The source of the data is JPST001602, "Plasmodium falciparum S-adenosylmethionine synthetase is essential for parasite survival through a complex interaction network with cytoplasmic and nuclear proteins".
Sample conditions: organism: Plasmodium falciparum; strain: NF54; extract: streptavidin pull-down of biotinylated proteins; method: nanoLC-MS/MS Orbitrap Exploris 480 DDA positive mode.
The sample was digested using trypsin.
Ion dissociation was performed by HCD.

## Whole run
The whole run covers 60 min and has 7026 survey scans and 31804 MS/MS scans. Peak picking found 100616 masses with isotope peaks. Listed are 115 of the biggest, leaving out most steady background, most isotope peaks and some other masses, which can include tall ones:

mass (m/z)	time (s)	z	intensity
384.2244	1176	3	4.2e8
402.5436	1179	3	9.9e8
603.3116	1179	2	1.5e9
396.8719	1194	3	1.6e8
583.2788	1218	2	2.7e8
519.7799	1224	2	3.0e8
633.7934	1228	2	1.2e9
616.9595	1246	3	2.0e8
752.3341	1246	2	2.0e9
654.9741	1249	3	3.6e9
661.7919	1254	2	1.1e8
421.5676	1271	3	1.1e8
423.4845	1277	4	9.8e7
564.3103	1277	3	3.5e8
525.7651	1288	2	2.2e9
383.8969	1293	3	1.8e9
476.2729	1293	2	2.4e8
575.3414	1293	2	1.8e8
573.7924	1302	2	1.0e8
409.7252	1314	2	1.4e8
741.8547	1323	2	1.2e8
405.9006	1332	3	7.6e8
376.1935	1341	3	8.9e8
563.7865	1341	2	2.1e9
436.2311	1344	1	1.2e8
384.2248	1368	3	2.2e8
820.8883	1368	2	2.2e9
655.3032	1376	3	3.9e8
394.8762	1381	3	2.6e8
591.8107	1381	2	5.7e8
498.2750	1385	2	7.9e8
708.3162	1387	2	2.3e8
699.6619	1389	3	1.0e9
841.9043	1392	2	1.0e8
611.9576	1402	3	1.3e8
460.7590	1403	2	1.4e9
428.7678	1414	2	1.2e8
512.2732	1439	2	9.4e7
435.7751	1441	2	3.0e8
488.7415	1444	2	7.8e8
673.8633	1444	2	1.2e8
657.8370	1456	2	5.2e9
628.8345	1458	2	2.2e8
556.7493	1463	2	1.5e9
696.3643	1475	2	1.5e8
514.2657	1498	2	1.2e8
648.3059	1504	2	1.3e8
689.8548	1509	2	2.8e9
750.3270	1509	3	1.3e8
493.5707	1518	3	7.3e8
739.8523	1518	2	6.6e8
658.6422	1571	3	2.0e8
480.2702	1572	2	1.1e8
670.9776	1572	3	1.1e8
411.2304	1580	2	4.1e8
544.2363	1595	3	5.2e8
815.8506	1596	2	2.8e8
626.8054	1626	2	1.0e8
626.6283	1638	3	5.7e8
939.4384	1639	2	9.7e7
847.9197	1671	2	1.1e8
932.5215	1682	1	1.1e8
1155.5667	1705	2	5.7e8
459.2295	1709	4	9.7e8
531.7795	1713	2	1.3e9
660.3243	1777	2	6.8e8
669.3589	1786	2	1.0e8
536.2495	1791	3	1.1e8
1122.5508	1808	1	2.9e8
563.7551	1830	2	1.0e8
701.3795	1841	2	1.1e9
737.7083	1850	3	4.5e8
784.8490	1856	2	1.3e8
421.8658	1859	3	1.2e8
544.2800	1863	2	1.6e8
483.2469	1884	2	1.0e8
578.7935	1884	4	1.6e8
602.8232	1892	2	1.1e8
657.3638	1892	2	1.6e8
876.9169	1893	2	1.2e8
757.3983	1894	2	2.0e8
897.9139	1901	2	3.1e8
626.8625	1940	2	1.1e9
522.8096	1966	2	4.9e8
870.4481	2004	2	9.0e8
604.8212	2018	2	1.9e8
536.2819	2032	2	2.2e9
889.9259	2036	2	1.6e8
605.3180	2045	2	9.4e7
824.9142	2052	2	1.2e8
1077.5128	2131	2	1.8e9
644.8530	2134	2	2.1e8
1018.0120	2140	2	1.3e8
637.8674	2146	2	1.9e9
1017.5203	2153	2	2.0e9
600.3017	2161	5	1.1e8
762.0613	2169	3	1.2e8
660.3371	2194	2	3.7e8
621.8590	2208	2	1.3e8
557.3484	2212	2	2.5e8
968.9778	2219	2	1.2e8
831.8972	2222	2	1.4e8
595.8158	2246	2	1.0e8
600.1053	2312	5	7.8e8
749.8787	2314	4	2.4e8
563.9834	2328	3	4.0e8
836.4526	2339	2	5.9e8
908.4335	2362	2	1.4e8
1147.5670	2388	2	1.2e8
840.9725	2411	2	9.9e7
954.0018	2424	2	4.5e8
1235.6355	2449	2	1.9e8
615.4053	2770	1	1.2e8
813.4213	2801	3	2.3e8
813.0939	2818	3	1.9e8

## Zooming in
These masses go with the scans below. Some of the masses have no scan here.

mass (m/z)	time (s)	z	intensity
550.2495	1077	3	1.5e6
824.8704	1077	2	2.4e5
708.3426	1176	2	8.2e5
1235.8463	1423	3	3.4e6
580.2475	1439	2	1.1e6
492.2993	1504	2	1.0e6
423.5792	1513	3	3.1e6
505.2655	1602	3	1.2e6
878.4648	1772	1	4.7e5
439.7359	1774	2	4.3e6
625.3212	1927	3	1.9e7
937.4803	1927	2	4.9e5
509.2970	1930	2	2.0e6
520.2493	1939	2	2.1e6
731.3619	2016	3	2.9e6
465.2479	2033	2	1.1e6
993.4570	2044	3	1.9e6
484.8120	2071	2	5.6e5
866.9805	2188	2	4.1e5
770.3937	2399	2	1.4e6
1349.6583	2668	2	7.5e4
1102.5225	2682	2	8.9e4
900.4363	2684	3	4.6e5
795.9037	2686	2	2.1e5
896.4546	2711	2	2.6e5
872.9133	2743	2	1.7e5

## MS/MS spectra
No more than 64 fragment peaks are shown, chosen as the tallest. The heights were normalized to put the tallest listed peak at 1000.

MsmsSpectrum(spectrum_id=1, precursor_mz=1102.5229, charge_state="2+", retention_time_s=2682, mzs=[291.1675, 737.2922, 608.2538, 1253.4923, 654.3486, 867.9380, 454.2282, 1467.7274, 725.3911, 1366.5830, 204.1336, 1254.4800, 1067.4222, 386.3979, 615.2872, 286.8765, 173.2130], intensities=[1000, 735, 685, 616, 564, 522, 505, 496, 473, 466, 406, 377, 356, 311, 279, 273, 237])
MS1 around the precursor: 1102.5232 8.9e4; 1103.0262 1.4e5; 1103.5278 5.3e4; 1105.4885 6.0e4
Peptide matches:
1. C[+39.9949]VDIHESENWILASLYSGK (medium)
Ions assigned: y3 291.1675; b6 737.2922; b5 608.2538; b10 1253.4923; y6 654.3486; y4 454.2282; y13 1467.7274; y7 725.3911; b11 1366.5830; y2 204.1336; b9 1067.4222

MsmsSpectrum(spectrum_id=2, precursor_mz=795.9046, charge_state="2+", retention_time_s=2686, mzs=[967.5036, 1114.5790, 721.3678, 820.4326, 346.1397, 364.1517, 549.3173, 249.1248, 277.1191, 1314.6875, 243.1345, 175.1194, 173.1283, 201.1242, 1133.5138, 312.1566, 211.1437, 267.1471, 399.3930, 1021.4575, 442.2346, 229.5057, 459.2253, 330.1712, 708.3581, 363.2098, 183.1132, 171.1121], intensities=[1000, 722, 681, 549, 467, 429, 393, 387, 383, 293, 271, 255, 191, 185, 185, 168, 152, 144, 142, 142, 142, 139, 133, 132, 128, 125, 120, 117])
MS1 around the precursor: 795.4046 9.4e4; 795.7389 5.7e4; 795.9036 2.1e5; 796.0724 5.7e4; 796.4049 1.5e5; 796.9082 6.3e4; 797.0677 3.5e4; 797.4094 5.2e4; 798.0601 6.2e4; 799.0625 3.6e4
Peptide matches:
1. FESLFFVGDFNIR (high)
Ions assigned: y8 967.5036; y9 1114.5790; y6 721.3678; y7 820.4326; b3-H2O 346.1397; b3 364.1517; y4 549.3173; a2 249.1248; b2 277.1191; y11 1314.6875; y1 175.1194; int SL-CO 173.1283; int SL 201.1242; b4-H2O 459.2253; int SL-H2O 183.1132

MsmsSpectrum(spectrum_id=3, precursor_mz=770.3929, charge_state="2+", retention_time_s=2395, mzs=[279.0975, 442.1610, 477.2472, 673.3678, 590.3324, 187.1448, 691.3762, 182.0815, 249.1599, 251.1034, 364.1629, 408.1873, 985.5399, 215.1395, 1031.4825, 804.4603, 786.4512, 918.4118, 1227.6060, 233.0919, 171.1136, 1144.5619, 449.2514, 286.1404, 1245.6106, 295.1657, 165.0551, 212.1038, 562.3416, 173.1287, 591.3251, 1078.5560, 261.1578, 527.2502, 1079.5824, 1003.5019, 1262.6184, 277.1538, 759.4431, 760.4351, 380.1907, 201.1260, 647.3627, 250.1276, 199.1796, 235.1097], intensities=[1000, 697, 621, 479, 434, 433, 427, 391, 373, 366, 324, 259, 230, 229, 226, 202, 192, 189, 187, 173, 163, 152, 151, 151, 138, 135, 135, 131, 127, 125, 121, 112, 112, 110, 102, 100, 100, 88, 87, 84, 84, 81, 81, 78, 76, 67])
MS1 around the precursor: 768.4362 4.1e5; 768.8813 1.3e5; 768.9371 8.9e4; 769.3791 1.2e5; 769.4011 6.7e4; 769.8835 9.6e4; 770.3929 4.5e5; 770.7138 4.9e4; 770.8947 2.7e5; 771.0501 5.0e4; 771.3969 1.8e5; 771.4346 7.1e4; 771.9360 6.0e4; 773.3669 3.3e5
Peptide matches:
1. YDYIPEHLITLY (high)
Ions assigned: b2 279.0975; b3 442.1610; int IPEH 477.2472; int PEHLI 590.3324; int PEHLIT 691.3762; y1 182.0815; a2 251.1034; int PEH 364.1629; y8 985.5399; b8 1031.4825; b7 918.4118; b10-H2O 1227.6060; b9 1144.5619; b10 1245.6106; y2 295.1657; y2-H2O 277.1538; y6 759.4431; int EHL 380.1907

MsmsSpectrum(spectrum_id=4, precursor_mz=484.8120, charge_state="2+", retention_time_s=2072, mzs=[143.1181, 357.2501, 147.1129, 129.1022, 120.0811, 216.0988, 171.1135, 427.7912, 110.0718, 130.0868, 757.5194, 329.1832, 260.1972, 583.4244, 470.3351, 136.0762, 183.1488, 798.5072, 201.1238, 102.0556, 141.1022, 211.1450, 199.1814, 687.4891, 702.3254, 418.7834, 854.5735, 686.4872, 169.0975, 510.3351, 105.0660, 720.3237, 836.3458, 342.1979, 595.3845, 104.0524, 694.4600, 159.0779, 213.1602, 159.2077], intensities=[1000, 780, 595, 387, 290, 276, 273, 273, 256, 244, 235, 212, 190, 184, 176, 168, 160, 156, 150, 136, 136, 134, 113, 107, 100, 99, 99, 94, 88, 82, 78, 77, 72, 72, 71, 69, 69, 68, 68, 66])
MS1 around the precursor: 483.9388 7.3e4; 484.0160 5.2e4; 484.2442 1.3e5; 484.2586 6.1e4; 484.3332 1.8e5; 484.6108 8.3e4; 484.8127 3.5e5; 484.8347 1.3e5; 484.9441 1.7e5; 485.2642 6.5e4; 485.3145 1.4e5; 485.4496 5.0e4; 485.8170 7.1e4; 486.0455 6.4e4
Peptide matches:
1. GLSQLIPIK (high)
Ions assigned: a2 143.1181; y3 357.2501; y1 147.1129; y1-H2O 129.1022; int SQ 216.0988; b2 171.1135; y1-NH3 130.0868; int LSQ 329.1832; y2 260.1972; y5 583.4244; y4 470.3351; int IP-CO 183.1488; y7 798.5072; int LS 201.1238; int IP 211.1450

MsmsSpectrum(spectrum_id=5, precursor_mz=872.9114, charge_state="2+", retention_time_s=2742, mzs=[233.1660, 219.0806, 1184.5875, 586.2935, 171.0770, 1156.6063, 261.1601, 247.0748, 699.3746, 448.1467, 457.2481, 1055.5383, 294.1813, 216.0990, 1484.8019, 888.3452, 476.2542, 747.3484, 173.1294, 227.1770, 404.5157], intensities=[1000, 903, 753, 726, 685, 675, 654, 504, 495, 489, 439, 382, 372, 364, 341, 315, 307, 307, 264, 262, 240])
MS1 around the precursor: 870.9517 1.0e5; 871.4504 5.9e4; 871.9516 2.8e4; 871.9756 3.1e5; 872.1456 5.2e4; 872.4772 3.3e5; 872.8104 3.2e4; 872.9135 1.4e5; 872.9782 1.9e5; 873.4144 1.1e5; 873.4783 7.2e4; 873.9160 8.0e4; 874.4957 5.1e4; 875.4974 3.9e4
Peptide matches:
1. DMNSLENEIIEYFK (high)
Ions assigned: a2 219.0806; y9 1184.5875; y4 586.2935; b2 247.0748; y5 699.3746; b4 448.1467; y3 457.2481; y8 1055.5383; y2 294.1813; int II 227.1770

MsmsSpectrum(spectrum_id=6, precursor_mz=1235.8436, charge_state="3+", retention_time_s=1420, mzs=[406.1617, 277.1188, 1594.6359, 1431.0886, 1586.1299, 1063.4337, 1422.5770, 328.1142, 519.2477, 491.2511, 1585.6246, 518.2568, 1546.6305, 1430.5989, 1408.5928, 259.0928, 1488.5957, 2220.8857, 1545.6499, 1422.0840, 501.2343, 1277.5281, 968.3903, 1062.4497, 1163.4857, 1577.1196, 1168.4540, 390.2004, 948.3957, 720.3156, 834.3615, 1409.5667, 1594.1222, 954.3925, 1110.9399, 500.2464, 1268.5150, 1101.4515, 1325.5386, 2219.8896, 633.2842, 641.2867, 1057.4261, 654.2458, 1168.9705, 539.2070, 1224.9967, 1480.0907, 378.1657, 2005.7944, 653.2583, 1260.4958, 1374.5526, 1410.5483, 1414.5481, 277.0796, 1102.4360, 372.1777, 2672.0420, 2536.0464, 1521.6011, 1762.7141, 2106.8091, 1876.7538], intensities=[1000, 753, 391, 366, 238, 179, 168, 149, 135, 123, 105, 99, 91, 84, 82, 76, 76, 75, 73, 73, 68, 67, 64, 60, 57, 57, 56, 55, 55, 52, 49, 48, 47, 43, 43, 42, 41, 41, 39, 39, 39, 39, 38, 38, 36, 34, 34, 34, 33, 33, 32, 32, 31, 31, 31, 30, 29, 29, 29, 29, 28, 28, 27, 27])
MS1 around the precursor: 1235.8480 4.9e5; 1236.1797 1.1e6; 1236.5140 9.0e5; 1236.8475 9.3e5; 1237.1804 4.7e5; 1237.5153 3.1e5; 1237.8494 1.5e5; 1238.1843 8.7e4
Peptide matches:
1. FEEIPDDPNNSLDNTENSEHMNTNNNSDQNEK (high)
Ions assigned: b3 406.1617; b2 277.1188; b28++ 1594.6359; b28-NH3++ 1586.1299; y25-NH3++ M+1 1422.5770; int PDD 328.1142; b4 519.2477; a4 491.2511; b28-H2O++ 1585.6246; y4 518.2568; y25++ 1430.5989; y12 1408.5928; int EE 259.0928; y19 M+1 2220.8857; y13 1545.6499; y25-NH3++ 1422.0840; b4-H2O 501.2343; y11 1277.5281; y9 1062.4497; y10 1163.4857; y3 390.2004; y8 948.3957; y6 720.3156; y7 834.3615; y28++ 1594.1222; y4-H2O 500.2464; y19-H2O++ 1101.4515; y19 2219.8896; y5 633.2842; int PNNSLD 641.2867; int PDDPN 539.2070; a3 378.1657; int PDDPNN 653.2583; y11-NH3 1260.4958; int EEI 372.1777

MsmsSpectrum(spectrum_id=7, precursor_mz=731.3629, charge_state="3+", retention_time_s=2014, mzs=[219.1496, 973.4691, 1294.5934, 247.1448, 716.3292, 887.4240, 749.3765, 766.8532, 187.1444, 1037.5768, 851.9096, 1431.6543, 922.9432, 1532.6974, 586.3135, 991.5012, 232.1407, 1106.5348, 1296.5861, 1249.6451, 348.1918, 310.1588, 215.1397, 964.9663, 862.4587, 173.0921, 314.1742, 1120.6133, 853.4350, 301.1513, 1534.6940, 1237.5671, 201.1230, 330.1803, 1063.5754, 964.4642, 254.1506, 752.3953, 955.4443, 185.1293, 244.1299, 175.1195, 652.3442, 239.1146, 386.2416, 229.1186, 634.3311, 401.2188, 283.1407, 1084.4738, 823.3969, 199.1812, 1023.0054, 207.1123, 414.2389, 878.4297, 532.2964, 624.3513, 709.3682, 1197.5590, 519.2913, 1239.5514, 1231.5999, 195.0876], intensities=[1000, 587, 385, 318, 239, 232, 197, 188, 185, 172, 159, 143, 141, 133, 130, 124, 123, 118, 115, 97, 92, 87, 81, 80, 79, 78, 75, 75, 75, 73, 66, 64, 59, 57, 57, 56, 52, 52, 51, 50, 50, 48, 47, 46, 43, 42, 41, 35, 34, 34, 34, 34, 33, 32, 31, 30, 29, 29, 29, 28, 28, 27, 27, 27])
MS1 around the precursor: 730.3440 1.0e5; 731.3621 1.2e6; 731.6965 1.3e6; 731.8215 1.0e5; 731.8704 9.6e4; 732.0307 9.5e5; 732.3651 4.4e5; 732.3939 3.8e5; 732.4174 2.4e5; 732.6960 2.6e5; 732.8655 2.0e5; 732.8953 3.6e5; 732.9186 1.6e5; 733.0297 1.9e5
Peptide matches: no peptide assigned

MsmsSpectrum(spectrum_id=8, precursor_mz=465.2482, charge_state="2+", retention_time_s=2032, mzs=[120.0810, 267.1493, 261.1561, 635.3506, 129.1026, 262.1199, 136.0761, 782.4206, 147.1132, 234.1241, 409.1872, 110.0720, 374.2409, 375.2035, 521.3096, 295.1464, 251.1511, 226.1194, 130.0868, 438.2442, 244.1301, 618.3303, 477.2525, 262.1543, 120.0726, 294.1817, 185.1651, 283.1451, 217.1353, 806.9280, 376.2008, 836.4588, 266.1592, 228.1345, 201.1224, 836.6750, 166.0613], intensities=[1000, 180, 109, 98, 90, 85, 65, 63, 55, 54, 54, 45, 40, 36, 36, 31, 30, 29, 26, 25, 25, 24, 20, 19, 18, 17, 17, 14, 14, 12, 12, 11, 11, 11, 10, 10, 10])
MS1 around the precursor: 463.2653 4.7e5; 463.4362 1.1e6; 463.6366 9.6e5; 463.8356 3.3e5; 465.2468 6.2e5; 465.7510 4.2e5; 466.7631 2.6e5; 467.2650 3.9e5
Peptide matches:
1. FFNFLNK (medium)
2. FFNFINK (very low)
These differ only by I and L, which have the same mass.
Ions assigned, taking the likeliest candidate: immonium F 120.0810; a2 267.1493; y2 261.1561; y5 635.3506; y1-H2O 129.1026; int FN 262.1199; y6 782.4206; y1 147.1132; int FN-CO 234.1241; b3 409.1872; y3 374.2409; int NFL 375.2035; y4 521.3096; b2 295.1464; y1-NH3 130.0868; y2-NH3 244.1301; y5-NH3 618.3303; int LN 228.1345

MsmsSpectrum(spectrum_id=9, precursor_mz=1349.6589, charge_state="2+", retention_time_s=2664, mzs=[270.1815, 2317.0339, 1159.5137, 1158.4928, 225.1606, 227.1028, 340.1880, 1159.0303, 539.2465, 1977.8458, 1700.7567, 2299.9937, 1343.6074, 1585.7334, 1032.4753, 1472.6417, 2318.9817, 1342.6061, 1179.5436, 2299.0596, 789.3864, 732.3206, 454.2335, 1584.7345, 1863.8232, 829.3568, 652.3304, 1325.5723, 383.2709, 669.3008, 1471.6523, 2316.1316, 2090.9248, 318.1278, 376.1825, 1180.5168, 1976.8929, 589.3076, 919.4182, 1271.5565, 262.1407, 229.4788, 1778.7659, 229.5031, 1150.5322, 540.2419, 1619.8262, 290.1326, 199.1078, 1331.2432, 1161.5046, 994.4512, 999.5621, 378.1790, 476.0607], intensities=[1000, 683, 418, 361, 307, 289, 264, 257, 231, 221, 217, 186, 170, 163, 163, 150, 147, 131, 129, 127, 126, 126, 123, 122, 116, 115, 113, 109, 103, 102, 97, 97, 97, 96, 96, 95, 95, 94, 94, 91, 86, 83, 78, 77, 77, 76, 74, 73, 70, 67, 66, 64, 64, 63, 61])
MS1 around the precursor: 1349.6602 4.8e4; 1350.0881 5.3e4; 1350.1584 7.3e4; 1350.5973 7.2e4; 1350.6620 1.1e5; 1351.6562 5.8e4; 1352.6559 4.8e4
Peptide matches:
1. GLVLPELNYDLEYFNEHLYNDK (high)
Ions assigned: b3 270.1815; int LPE 340.1880; y4 539.2465; y10 M+1 1343.6074; y12 M+1 1585.7334; y8 1032.4753; y10 1342.6061; y9 1179.5436; y6 789.3864; int PELNYD 732.3206; int PELN 454.2335; y12 1584.7345; y5 652.3304; y10-NH3 1325.5723; y11 1471.6523; y3 376.1825; y2 262.1407

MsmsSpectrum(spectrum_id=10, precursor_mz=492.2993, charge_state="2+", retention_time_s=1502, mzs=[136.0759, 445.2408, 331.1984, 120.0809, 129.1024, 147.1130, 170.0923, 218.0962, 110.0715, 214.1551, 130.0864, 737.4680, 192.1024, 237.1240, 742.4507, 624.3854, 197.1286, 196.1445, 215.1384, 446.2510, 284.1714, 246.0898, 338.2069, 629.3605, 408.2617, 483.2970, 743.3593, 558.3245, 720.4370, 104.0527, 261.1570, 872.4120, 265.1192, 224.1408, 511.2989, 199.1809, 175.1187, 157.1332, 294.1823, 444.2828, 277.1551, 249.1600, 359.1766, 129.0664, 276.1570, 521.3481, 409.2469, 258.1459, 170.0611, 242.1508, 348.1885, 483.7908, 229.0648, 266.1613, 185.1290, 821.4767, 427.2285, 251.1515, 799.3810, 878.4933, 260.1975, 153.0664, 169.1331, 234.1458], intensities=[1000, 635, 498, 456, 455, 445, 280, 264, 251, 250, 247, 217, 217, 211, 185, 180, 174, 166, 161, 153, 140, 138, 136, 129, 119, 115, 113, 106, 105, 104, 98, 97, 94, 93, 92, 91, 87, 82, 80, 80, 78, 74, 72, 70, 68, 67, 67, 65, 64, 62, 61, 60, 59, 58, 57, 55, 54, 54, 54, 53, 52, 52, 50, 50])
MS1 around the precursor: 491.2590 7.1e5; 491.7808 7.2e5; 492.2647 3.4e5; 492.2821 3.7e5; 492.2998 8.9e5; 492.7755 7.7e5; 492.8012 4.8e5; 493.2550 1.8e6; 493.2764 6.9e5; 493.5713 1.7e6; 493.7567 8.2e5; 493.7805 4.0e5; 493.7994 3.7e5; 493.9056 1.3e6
Peptide matches:
1. QIIAIPSNK (high)
Ions assigned: y4 445.2408; y1-H2O 129.1024; y1 147.1130; a2 214.1551; y1-NH3 130.0864; y7 742.4507; b3-NH3 338.2069; y6 629.3605; b4-H2O 408.2617; p-H2O++ 483.2970; y5 558.3245; y2 261.1570; b2-H2O 224.1408; b5-H2O 521.3481; b4-NH3 409.2469; b2 242.1508; y3 348.1885; p-NH3++ 483.7908; y4-H2O 427.2285
Likely interfering peptide: NMLLNLHK, 2+, precursor 491.78. Ions: b2 246.0898; y2 284.1714; b3 359.1766; y4 511.2989; y5 624.3854; y6 737.4680

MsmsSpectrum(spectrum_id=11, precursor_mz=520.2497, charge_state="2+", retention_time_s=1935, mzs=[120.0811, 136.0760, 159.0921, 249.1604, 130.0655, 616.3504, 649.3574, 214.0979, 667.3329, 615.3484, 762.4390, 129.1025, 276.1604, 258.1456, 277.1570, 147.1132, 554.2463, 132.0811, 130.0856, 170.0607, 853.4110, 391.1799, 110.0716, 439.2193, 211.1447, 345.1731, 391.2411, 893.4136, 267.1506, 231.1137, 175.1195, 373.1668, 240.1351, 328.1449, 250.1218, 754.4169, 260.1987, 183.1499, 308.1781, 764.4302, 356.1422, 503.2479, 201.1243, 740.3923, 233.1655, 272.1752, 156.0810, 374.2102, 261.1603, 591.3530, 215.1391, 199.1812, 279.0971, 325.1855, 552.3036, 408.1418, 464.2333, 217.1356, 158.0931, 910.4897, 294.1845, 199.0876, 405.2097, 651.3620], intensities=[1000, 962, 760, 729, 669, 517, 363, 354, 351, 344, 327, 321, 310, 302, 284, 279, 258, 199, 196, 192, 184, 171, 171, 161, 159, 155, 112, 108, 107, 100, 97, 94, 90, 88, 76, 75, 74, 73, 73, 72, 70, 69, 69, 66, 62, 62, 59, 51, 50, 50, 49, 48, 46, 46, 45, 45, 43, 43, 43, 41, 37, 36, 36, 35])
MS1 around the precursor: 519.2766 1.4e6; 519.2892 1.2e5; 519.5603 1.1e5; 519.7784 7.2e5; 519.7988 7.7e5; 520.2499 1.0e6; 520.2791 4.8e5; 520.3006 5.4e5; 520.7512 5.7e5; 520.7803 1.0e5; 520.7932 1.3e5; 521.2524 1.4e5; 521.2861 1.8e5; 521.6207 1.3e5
Peptide matches:
1. WWLYDEK (high)
Ions assigned: immonium Y 136.0760; immonium W 159.0921; y5 667.3329; y1-H2O 129.1025; y2-H2O 258.1456; y1 147.1132; y4 554.2463; y1-NH3 130.0856; y6 853.4110; y3 391.1799; a2 345.1731; b2 373.1668; int YDE 408.1418
Likely interfering peptide: YILPLYEK, 2+, precursor 519.80. Ions: b2 277.1570; y3 439.2193; y4 552.3036; y5 649.3574; y6 762.4390

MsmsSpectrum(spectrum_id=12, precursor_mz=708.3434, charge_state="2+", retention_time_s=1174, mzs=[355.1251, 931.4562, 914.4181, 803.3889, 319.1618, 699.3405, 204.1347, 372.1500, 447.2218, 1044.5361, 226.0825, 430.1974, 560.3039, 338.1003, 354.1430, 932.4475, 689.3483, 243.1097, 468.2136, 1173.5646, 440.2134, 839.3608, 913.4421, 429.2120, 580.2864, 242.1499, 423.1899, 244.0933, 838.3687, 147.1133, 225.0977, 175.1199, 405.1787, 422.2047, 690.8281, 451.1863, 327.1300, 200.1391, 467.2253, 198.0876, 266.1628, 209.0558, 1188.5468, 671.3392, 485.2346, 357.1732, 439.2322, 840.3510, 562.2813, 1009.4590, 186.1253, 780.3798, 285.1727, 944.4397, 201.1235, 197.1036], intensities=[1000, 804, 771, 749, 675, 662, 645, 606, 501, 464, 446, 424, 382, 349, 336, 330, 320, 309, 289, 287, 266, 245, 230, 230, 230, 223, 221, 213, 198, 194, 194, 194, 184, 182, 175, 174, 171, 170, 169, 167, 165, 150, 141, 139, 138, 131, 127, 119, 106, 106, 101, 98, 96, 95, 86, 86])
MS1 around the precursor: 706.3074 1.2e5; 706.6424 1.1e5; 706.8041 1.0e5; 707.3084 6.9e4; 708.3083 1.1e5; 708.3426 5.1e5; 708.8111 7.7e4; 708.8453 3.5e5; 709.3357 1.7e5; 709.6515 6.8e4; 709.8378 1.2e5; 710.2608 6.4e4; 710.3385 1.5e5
Peptide matches:
1. QNEIQNEIQDGK (high)
Ions assigned: b3-NH3 355.1251; y8 931.4562; y8-NH3 914.4181; y7 803.3889; y3 319.1618; p-H2O++ 699.3405; y2 204.1347; b3 372.1500; y4 447.2218; y9 1044.5361; b2-NH3 226.0825; y4-NH3 430.1974; y5 560.3039; b3-H2O 354.1430; y6 689.3483; b2 243.1097; b4-NH3 468.2136; y10 1173.5646; b7-NH3 839.3608; y8-H2O 913.4421; y4-H2O 429.2120; int IQ 242.1499; int NE 244.0933; b7-H2O 838.3687; y1 147.1133; b2-H2O 225.0977; b4-H2O 467.2253; y6-H2O 671.3392; b4 485.2346; y2-H2O 186.1253

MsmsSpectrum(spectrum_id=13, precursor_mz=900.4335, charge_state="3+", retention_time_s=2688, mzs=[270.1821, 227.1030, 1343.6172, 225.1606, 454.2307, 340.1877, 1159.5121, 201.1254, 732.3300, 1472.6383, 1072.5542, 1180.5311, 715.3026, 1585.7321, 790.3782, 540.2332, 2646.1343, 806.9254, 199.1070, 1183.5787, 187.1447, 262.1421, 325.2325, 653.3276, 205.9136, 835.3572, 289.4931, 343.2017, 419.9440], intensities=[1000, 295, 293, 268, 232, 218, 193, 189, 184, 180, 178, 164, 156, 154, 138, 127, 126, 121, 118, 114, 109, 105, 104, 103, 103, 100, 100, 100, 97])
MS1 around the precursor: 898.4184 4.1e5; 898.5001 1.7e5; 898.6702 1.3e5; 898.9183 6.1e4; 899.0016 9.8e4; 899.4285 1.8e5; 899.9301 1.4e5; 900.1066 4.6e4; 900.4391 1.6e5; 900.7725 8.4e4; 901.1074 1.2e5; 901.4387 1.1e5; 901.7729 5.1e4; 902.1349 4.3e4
Compared with scan 9, this peptide measures about 0.98 Da heavier. The peaks in common include that scan's b3 and y2. Moved by the same mass: scan 9's y4 to 540.2332, y6 to 790.3782, y9 to 1180.5311, y11 to 1472.6383, y12 to 1585.7321.
Peptide matches:
1. GLVLPELNYDLEYFNEHLYN[+0.9840]DK (fairly high)
Ions assigned: b3 270.1821; y10 1343.6172; int PELN 454.2307; int LPE 340.1877; y11 1472.6383; y9 1180.5311; y12 1585.7321; y6 790.3782; y4 540.2332; y2 262.1421; y5 653.3276

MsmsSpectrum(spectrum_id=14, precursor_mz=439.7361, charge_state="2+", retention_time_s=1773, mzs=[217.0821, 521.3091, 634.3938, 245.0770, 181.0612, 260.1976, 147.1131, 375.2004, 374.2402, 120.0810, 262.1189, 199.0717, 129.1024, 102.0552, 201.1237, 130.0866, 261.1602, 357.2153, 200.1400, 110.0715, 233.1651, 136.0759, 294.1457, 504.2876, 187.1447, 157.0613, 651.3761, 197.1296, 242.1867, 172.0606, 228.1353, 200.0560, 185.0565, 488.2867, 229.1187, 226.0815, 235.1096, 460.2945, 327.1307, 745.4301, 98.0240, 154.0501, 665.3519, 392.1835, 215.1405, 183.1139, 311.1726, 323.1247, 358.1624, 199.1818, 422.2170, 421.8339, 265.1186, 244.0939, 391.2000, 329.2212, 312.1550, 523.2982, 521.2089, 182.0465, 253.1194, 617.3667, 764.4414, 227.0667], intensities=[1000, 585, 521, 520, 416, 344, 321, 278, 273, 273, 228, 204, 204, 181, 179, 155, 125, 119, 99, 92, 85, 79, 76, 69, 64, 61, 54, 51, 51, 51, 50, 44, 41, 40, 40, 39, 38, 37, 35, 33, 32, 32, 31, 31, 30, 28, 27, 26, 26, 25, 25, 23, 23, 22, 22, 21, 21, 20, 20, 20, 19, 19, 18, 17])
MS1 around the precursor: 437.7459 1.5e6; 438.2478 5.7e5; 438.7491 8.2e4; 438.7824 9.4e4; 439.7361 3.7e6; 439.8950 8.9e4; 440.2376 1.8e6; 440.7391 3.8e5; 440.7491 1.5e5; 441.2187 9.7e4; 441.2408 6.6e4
Peptide matches:
1. DELFNLK (high)
Ions assigned: a2 217.0821; y4 521.3091; y5 634.3938; b2 245.0770; y2 260.1976; y1 147.1131; int LFN 375.2004; y3 374.2402; immonium F 120.0810; int FN 262.1189; y1-H2O 129.1024; immonium E 102.0552; y1-NH3 130.0866; y4++ 261.1602; y3-NH3 357.2153; int NL-CO 200.1400; y4-NH3 504.2876; y2-H2O 242.1867; int NL 228.1353; int LFNL 488.2867; y6-H2O 745.4301; b3 358.1624; y5-NH3 617.3667; b2-H2O 227.0667

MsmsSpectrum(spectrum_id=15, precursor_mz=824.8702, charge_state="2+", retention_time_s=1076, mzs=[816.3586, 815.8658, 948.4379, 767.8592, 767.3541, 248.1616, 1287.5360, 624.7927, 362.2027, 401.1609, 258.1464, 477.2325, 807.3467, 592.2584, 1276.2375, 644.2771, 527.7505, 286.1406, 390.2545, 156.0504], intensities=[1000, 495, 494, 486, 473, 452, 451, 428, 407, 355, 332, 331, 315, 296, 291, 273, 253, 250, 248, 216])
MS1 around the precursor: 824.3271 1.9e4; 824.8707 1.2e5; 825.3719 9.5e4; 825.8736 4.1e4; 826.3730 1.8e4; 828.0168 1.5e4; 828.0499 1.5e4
Peptide matches:
1. N[+0.9840]GLDGDKNELDDNTK (high)
Ions assigned: p-NH3++ 816.3586; p-H2O++ 815.8658; y8 948.4379; y14++ M+1 767.8592; y14++ 767.3541; y2 248.1616; b12 1287.5360; y11++ 624.7927; y3 362.2027; b4 401.1609; a3 258.1464; y4 477.2325; y5 592.2584; b12++ 644.2771; b3 286.1406

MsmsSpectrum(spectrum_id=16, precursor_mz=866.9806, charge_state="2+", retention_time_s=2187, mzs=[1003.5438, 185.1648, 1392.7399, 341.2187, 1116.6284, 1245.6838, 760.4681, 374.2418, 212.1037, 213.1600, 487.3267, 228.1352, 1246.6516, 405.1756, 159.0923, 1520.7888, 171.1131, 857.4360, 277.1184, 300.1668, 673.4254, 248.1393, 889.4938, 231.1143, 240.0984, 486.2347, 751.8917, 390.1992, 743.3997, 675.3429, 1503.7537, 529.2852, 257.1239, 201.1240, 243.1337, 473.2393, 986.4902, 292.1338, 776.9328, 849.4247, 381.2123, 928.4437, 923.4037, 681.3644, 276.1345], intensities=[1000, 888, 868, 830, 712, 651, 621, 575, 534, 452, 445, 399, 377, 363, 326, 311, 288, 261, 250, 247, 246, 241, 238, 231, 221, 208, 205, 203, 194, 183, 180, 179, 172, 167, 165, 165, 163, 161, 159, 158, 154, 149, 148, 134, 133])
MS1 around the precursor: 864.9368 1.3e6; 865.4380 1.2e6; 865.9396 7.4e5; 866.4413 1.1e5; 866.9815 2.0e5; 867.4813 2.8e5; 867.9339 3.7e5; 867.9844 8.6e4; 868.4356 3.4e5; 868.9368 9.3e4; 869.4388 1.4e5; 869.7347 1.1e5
Peptide matches:
1. IVQFELNESSVINLK (high)
Ions assigned: y9 1003.5438; a2 185.1648; y12 1392.7399; b3 341.2187; y10 1116.6284; y11 1245.6838; y7 760.4681; y3 374.2418; b2 213.1600; y4 487.3267; int VQ 228.1352; b11 1246.6516; int QFE 405.1756; y13 1520.7888; int FE 277.1184; y6 673.4254; int QF-CO 248.1393; y8 889.4938; y13-H2O++ 751.8917; y13-NH3 1503.7537; int EL 243.1337; int QF 276.1345

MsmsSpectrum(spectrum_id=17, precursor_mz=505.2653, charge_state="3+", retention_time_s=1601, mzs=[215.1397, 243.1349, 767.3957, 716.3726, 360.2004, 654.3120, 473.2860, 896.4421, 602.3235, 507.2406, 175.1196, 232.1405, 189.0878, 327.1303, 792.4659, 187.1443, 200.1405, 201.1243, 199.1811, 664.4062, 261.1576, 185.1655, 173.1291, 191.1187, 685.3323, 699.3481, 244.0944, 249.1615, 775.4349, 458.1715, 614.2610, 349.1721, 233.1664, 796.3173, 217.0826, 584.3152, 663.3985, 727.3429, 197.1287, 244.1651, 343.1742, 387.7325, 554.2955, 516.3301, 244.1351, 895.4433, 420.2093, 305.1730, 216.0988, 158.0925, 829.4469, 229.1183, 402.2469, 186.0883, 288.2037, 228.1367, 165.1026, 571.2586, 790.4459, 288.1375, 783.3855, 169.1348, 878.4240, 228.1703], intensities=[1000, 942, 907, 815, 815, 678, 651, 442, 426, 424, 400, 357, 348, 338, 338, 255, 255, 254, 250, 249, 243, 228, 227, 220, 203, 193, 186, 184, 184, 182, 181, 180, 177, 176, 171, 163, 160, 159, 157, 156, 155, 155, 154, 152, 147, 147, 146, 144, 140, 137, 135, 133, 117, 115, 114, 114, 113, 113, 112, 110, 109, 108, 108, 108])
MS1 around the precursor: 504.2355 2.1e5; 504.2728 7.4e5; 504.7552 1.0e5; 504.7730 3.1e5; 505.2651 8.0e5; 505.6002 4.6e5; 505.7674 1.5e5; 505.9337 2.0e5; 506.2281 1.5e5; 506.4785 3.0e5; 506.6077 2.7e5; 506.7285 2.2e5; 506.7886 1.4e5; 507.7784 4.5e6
Peptide matches:
1. VKPNDMLNELQGR (high)
Ions assigned: y6 716.3726; y3 360.2004; y4 473.2860; y5 602.3235; y1 175.1196; y2 232.1405; int PND 327.1303; b6 685.3323; y6-NH3 699.3481; int PNDM 458.1715; y5-H2O 584.3152; b6++ 343.1742; b5 554.2955; b8-NH3 895.4433; y1-NH3 158.0925; y7 829.4469; int PNDML 571.2586; b2 228.1703

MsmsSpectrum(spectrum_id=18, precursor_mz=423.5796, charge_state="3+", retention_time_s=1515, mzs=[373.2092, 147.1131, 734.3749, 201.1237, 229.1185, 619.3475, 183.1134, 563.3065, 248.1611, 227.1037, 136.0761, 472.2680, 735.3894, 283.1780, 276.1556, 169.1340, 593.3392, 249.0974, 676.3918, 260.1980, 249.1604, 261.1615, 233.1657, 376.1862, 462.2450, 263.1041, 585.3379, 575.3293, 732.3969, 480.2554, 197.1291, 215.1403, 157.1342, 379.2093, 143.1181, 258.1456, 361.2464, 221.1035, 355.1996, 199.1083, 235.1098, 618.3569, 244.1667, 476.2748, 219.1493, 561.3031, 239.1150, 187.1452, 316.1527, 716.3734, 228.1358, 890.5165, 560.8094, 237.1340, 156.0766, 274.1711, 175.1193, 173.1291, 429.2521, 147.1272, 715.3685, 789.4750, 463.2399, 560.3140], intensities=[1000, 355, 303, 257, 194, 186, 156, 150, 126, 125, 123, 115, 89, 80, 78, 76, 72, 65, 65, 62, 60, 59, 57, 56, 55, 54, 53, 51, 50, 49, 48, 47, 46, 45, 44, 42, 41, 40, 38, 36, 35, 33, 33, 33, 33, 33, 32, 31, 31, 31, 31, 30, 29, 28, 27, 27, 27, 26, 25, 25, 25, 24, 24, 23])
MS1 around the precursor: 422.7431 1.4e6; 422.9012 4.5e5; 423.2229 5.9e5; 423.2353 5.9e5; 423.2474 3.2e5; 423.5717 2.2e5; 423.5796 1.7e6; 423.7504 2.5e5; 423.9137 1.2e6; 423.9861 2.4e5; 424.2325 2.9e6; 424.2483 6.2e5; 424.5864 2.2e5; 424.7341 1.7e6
Peptide matches:
1. IQHTLISDITK (high)
Ions assigned: y1 147.1131; y5 563.3065; y2 248.1611; b5 593.3392; y6 676.3918; b4-H2O 462.2450; b5-H2O 575.3293; b4 480.2554; b3 379.2093; y3 361.2464; y4 476.2748; int ISD 316.1527; y8 890.5165; y7 789.4750

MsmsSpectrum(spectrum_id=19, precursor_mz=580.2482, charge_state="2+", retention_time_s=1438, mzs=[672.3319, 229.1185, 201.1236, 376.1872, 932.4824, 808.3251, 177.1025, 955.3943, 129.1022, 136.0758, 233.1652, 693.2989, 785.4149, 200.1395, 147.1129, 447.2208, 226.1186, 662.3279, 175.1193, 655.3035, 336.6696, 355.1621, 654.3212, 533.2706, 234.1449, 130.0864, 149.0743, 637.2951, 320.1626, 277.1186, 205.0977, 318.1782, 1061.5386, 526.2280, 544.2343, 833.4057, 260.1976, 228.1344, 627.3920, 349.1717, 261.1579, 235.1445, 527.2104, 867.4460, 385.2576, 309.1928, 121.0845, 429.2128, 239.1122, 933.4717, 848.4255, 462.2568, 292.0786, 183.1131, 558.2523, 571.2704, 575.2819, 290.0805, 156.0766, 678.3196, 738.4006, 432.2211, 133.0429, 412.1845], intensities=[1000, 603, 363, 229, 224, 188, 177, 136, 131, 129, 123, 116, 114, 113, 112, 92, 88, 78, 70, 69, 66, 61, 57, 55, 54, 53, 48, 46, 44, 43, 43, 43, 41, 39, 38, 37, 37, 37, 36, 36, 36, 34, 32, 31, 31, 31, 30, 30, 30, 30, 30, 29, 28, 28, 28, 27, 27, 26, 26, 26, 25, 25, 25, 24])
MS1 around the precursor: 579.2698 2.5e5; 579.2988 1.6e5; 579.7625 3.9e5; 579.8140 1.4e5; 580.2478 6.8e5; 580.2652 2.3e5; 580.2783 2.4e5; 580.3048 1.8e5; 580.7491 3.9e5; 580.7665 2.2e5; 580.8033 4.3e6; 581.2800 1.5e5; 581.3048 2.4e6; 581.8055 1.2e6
Peptide matches:
1. GFFDC[+57.0215]TQER (fairly high)
Ions assigned: y6 808.3251; a2 177.1025; y7 955.3943; y5 693.2989; y1 175.1193; y4 533.2706; b2 205.0977; y3 432.2211; immonium C(cam) 133.0429

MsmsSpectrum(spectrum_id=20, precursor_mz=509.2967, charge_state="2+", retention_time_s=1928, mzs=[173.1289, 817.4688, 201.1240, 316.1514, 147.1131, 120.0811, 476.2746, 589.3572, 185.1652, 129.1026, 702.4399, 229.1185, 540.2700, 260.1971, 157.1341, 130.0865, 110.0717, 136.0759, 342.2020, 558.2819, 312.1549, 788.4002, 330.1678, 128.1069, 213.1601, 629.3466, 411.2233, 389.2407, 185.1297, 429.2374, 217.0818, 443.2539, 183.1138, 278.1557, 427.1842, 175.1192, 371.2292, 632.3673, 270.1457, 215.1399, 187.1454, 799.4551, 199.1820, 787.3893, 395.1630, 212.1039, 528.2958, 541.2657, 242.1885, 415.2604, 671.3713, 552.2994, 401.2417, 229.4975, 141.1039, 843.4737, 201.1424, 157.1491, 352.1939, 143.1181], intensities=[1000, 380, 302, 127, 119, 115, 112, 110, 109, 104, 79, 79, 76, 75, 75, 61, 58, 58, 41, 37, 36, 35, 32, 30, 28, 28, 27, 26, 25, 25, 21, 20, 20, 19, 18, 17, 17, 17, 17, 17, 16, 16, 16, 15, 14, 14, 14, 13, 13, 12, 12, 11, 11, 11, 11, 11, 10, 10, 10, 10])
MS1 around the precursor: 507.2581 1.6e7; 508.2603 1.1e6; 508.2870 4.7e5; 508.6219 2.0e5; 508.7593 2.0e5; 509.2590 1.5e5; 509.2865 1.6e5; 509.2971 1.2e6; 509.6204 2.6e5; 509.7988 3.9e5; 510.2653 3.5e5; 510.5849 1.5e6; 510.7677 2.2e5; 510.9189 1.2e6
Peptide matches:
1. LDSIIDLTK (medium)
Ions assigned: a2 201.1240; b3 316.1514; y1 147.1131; y4 476.2746; y5 589.3572; y1-H2O 129.1026; y6 702.4399; b2 229.1185; y1-NH3 130.0865; int IID 342.2020; int DLT-H2O 312.1549; int DLT 330.1678; b4-H2O 411.2233; b4 429.2374; int IDLT 443.2539; a4 401.2417

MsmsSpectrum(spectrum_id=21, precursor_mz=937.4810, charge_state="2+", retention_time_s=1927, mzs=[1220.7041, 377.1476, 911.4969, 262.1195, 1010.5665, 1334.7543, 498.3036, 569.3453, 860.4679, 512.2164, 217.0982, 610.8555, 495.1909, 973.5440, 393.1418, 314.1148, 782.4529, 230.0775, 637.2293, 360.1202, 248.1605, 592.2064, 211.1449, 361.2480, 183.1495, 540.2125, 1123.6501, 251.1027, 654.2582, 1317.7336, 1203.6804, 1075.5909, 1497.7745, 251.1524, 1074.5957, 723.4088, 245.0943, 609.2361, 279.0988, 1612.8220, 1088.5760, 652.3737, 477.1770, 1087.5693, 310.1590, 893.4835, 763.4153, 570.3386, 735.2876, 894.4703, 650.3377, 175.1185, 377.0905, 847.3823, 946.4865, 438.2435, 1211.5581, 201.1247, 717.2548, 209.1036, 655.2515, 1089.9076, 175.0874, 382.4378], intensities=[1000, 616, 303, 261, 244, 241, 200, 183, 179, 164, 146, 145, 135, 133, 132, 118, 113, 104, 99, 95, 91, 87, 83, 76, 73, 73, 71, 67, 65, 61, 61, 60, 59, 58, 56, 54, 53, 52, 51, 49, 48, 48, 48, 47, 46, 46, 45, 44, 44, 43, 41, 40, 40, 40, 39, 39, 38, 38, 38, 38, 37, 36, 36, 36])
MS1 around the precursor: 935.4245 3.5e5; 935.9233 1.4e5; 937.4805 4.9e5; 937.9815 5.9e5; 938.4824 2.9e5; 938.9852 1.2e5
Peptide matches:
1. FNDYNPLVENVAHITK (high)
Ions assigned: y11 1220.7041; b3 377.1476; y8 911.4969; b2 262.1195; y9 1010.5665; y12 1334.7543; y4 498.3036; y5 569.3453; a4 512.2164; y11++ 610.8555; int NDY 393.1418; y7 782.4529; int ND 230.0775; b5-NH3 637.2293; b3-NH3 360.1202; y2 248.1605; int PL 211.1449; y3 361.2480; int PL-CO 183.1495; b4 540.2125; y10 1123.6501; int DY-CO 251.1027; b5 654.2582; y12-NH3 1317.7336; y11-NH3 1203.6804; int HI 251.1524; b2-NH3 245.0943; int DY 279.0988; y14 1612.8220; y8-H2O 893.4835; y8-NH3 894.4703; int AH 209.1036

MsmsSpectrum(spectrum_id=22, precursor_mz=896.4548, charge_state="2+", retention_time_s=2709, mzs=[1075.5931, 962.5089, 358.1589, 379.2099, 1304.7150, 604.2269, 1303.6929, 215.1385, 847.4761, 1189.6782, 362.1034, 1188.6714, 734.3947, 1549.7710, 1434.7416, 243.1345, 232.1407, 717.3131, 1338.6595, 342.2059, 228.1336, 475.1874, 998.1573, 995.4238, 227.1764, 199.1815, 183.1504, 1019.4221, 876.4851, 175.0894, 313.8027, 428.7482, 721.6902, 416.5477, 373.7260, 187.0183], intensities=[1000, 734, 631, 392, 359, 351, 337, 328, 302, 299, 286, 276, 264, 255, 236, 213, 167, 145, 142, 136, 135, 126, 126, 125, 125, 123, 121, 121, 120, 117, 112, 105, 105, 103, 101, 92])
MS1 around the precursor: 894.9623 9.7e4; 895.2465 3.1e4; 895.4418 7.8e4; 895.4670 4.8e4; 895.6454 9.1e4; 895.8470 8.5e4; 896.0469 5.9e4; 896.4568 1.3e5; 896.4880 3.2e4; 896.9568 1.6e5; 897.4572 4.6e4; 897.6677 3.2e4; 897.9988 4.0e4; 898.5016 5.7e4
Peptide matches:
1. LEDMDILDINQIFGR (high)
Ions assigned: y9 1075.5931; y8 962.5089; b3 358.1589; y3 379.2099; b5 604.2269; y11 1303.6929; a2 215.1385; y7 847.4761; y10 M+1 1189.6782; int DMD 362.1034; y10 1188.6714; y6 734.3947; y13 1549.7710; y12 1434.7416; b2 243.1345; y2 232.1407; b6 717.3131; int IN 228.1336; int DMDI 475.1874; int IL 227.1764; int IL-CO 199.1815

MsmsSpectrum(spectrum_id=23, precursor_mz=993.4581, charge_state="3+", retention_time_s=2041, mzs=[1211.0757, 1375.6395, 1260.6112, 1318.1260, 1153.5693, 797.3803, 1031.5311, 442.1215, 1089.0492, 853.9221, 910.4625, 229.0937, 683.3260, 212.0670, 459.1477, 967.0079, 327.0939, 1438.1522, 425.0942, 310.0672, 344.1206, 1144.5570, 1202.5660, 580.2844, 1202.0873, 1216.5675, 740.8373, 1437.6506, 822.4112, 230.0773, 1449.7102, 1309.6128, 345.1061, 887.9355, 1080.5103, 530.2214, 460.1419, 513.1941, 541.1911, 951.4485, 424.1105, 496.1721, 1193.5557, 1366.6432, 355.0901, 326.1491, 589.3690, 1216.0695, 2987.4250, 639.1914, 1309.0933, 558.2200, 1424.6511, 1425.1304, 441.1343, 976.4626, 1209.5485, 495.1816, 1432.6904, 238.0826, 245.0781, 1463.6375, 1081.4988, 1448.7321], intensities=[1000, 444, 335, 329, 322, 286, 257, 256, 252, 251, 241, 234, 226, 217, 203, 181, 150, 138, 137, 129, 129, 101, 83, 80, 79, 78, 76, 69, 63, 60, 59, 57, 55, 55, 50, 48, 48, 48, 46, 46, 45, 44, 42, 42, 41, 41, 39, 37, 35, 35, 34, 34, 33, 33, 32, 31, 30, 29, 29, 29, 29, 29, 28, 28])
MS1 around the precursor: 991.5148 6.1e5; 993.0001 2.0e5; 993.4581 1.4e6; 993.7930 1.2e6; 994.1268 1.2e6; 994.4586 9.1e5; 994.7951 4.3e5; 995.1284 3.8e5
Peptide matches:
1. NNDDVDEDELLIIDREEELEQNYR (high)
Ions assigned: y19++ 1211.0757; y22++ 1375.6395; y20++ 1260.6112; y21++ 1318.1260; y18++ 1153.5693; y12++ 797.3803; y16++ 1031.5311; b4-NH3 442.1215; y17++ 1089.0492; y13++ 853.9221; y14++ 910.4625; b2 229.0937; y10++ 683.3260; b2-NH3 212.0670; b4 459.1477; y15++ 967.0079; b3-NH3 327.0939; b3 344.1206; y18-H2O++ 1144.5570; y19-NH3++ 1202.5660; y4 580.2844; y11++ 740.8373; y6 822.4112; int ND 230.0773; y21-NH3++ 1309.6128; int NDD 345.1061; a5 530.2214; b5-NH3 541.1911; y7 951.4485; y22-H2O++ 1366.6432; b5 558.2200; b4-H2O 441.1343; y9 1209.5485; int DE 245.0781; y11-NH3 1463.6375

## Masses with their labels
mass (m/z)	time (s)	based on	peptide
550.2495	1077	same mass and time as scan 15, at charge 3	N[+0.9840]GLDGDKNELDDNTK
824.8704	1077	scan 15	N[+0.9840]GLDGDKNELDDNTK
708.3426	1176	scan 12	QNEIQNEIQDGK
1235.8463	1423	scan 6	FEEIPDDPNNSLDNTENSEHMNTNNNSDQNEK
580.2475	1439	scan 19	GFFDC[+57.0215]TQER
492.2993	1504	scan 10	QIIAIPSNK
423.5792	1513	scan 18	IQHTLISDITK
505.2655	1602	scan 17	VKPNDMLNELQGR
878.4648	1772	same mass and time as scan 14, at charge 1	DELFNLK
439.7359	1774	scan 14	DELFNLK
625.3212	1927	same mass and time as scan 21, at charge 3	FNDYNPLVENVAHITK
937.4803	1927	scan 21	FNDYNPLVENVAHITK
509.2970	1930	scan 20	LDSIIDLTK (uncertain)
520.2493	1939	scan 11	WWLYDEK
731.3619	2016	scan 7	unlabelled
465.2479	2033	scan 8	FFNFLNK (I or L uncertain)
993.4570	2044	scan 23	NNDDVDEDELLIIDREEELEQNYR
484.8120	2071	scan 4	GLSQLIPIK
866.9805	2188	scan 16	IVQFELNESSVINLK
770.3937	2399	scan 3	YDYIPEHLITLY
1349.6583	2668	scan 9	GLVLPELNYDLEYFNEHLYNDK
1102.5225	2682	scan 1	C[+39.9949]VDIHESENWILASLYSGK (uncertain)
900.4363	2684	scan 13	GLVLPELNYDLEYFNEHLYN[+0.9840]DK
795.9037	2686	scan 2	FESLFFVGDFNIR
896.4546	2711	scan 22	LEDMDILDINQIFGR
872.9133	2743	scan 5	DMNSLENEIIEYFK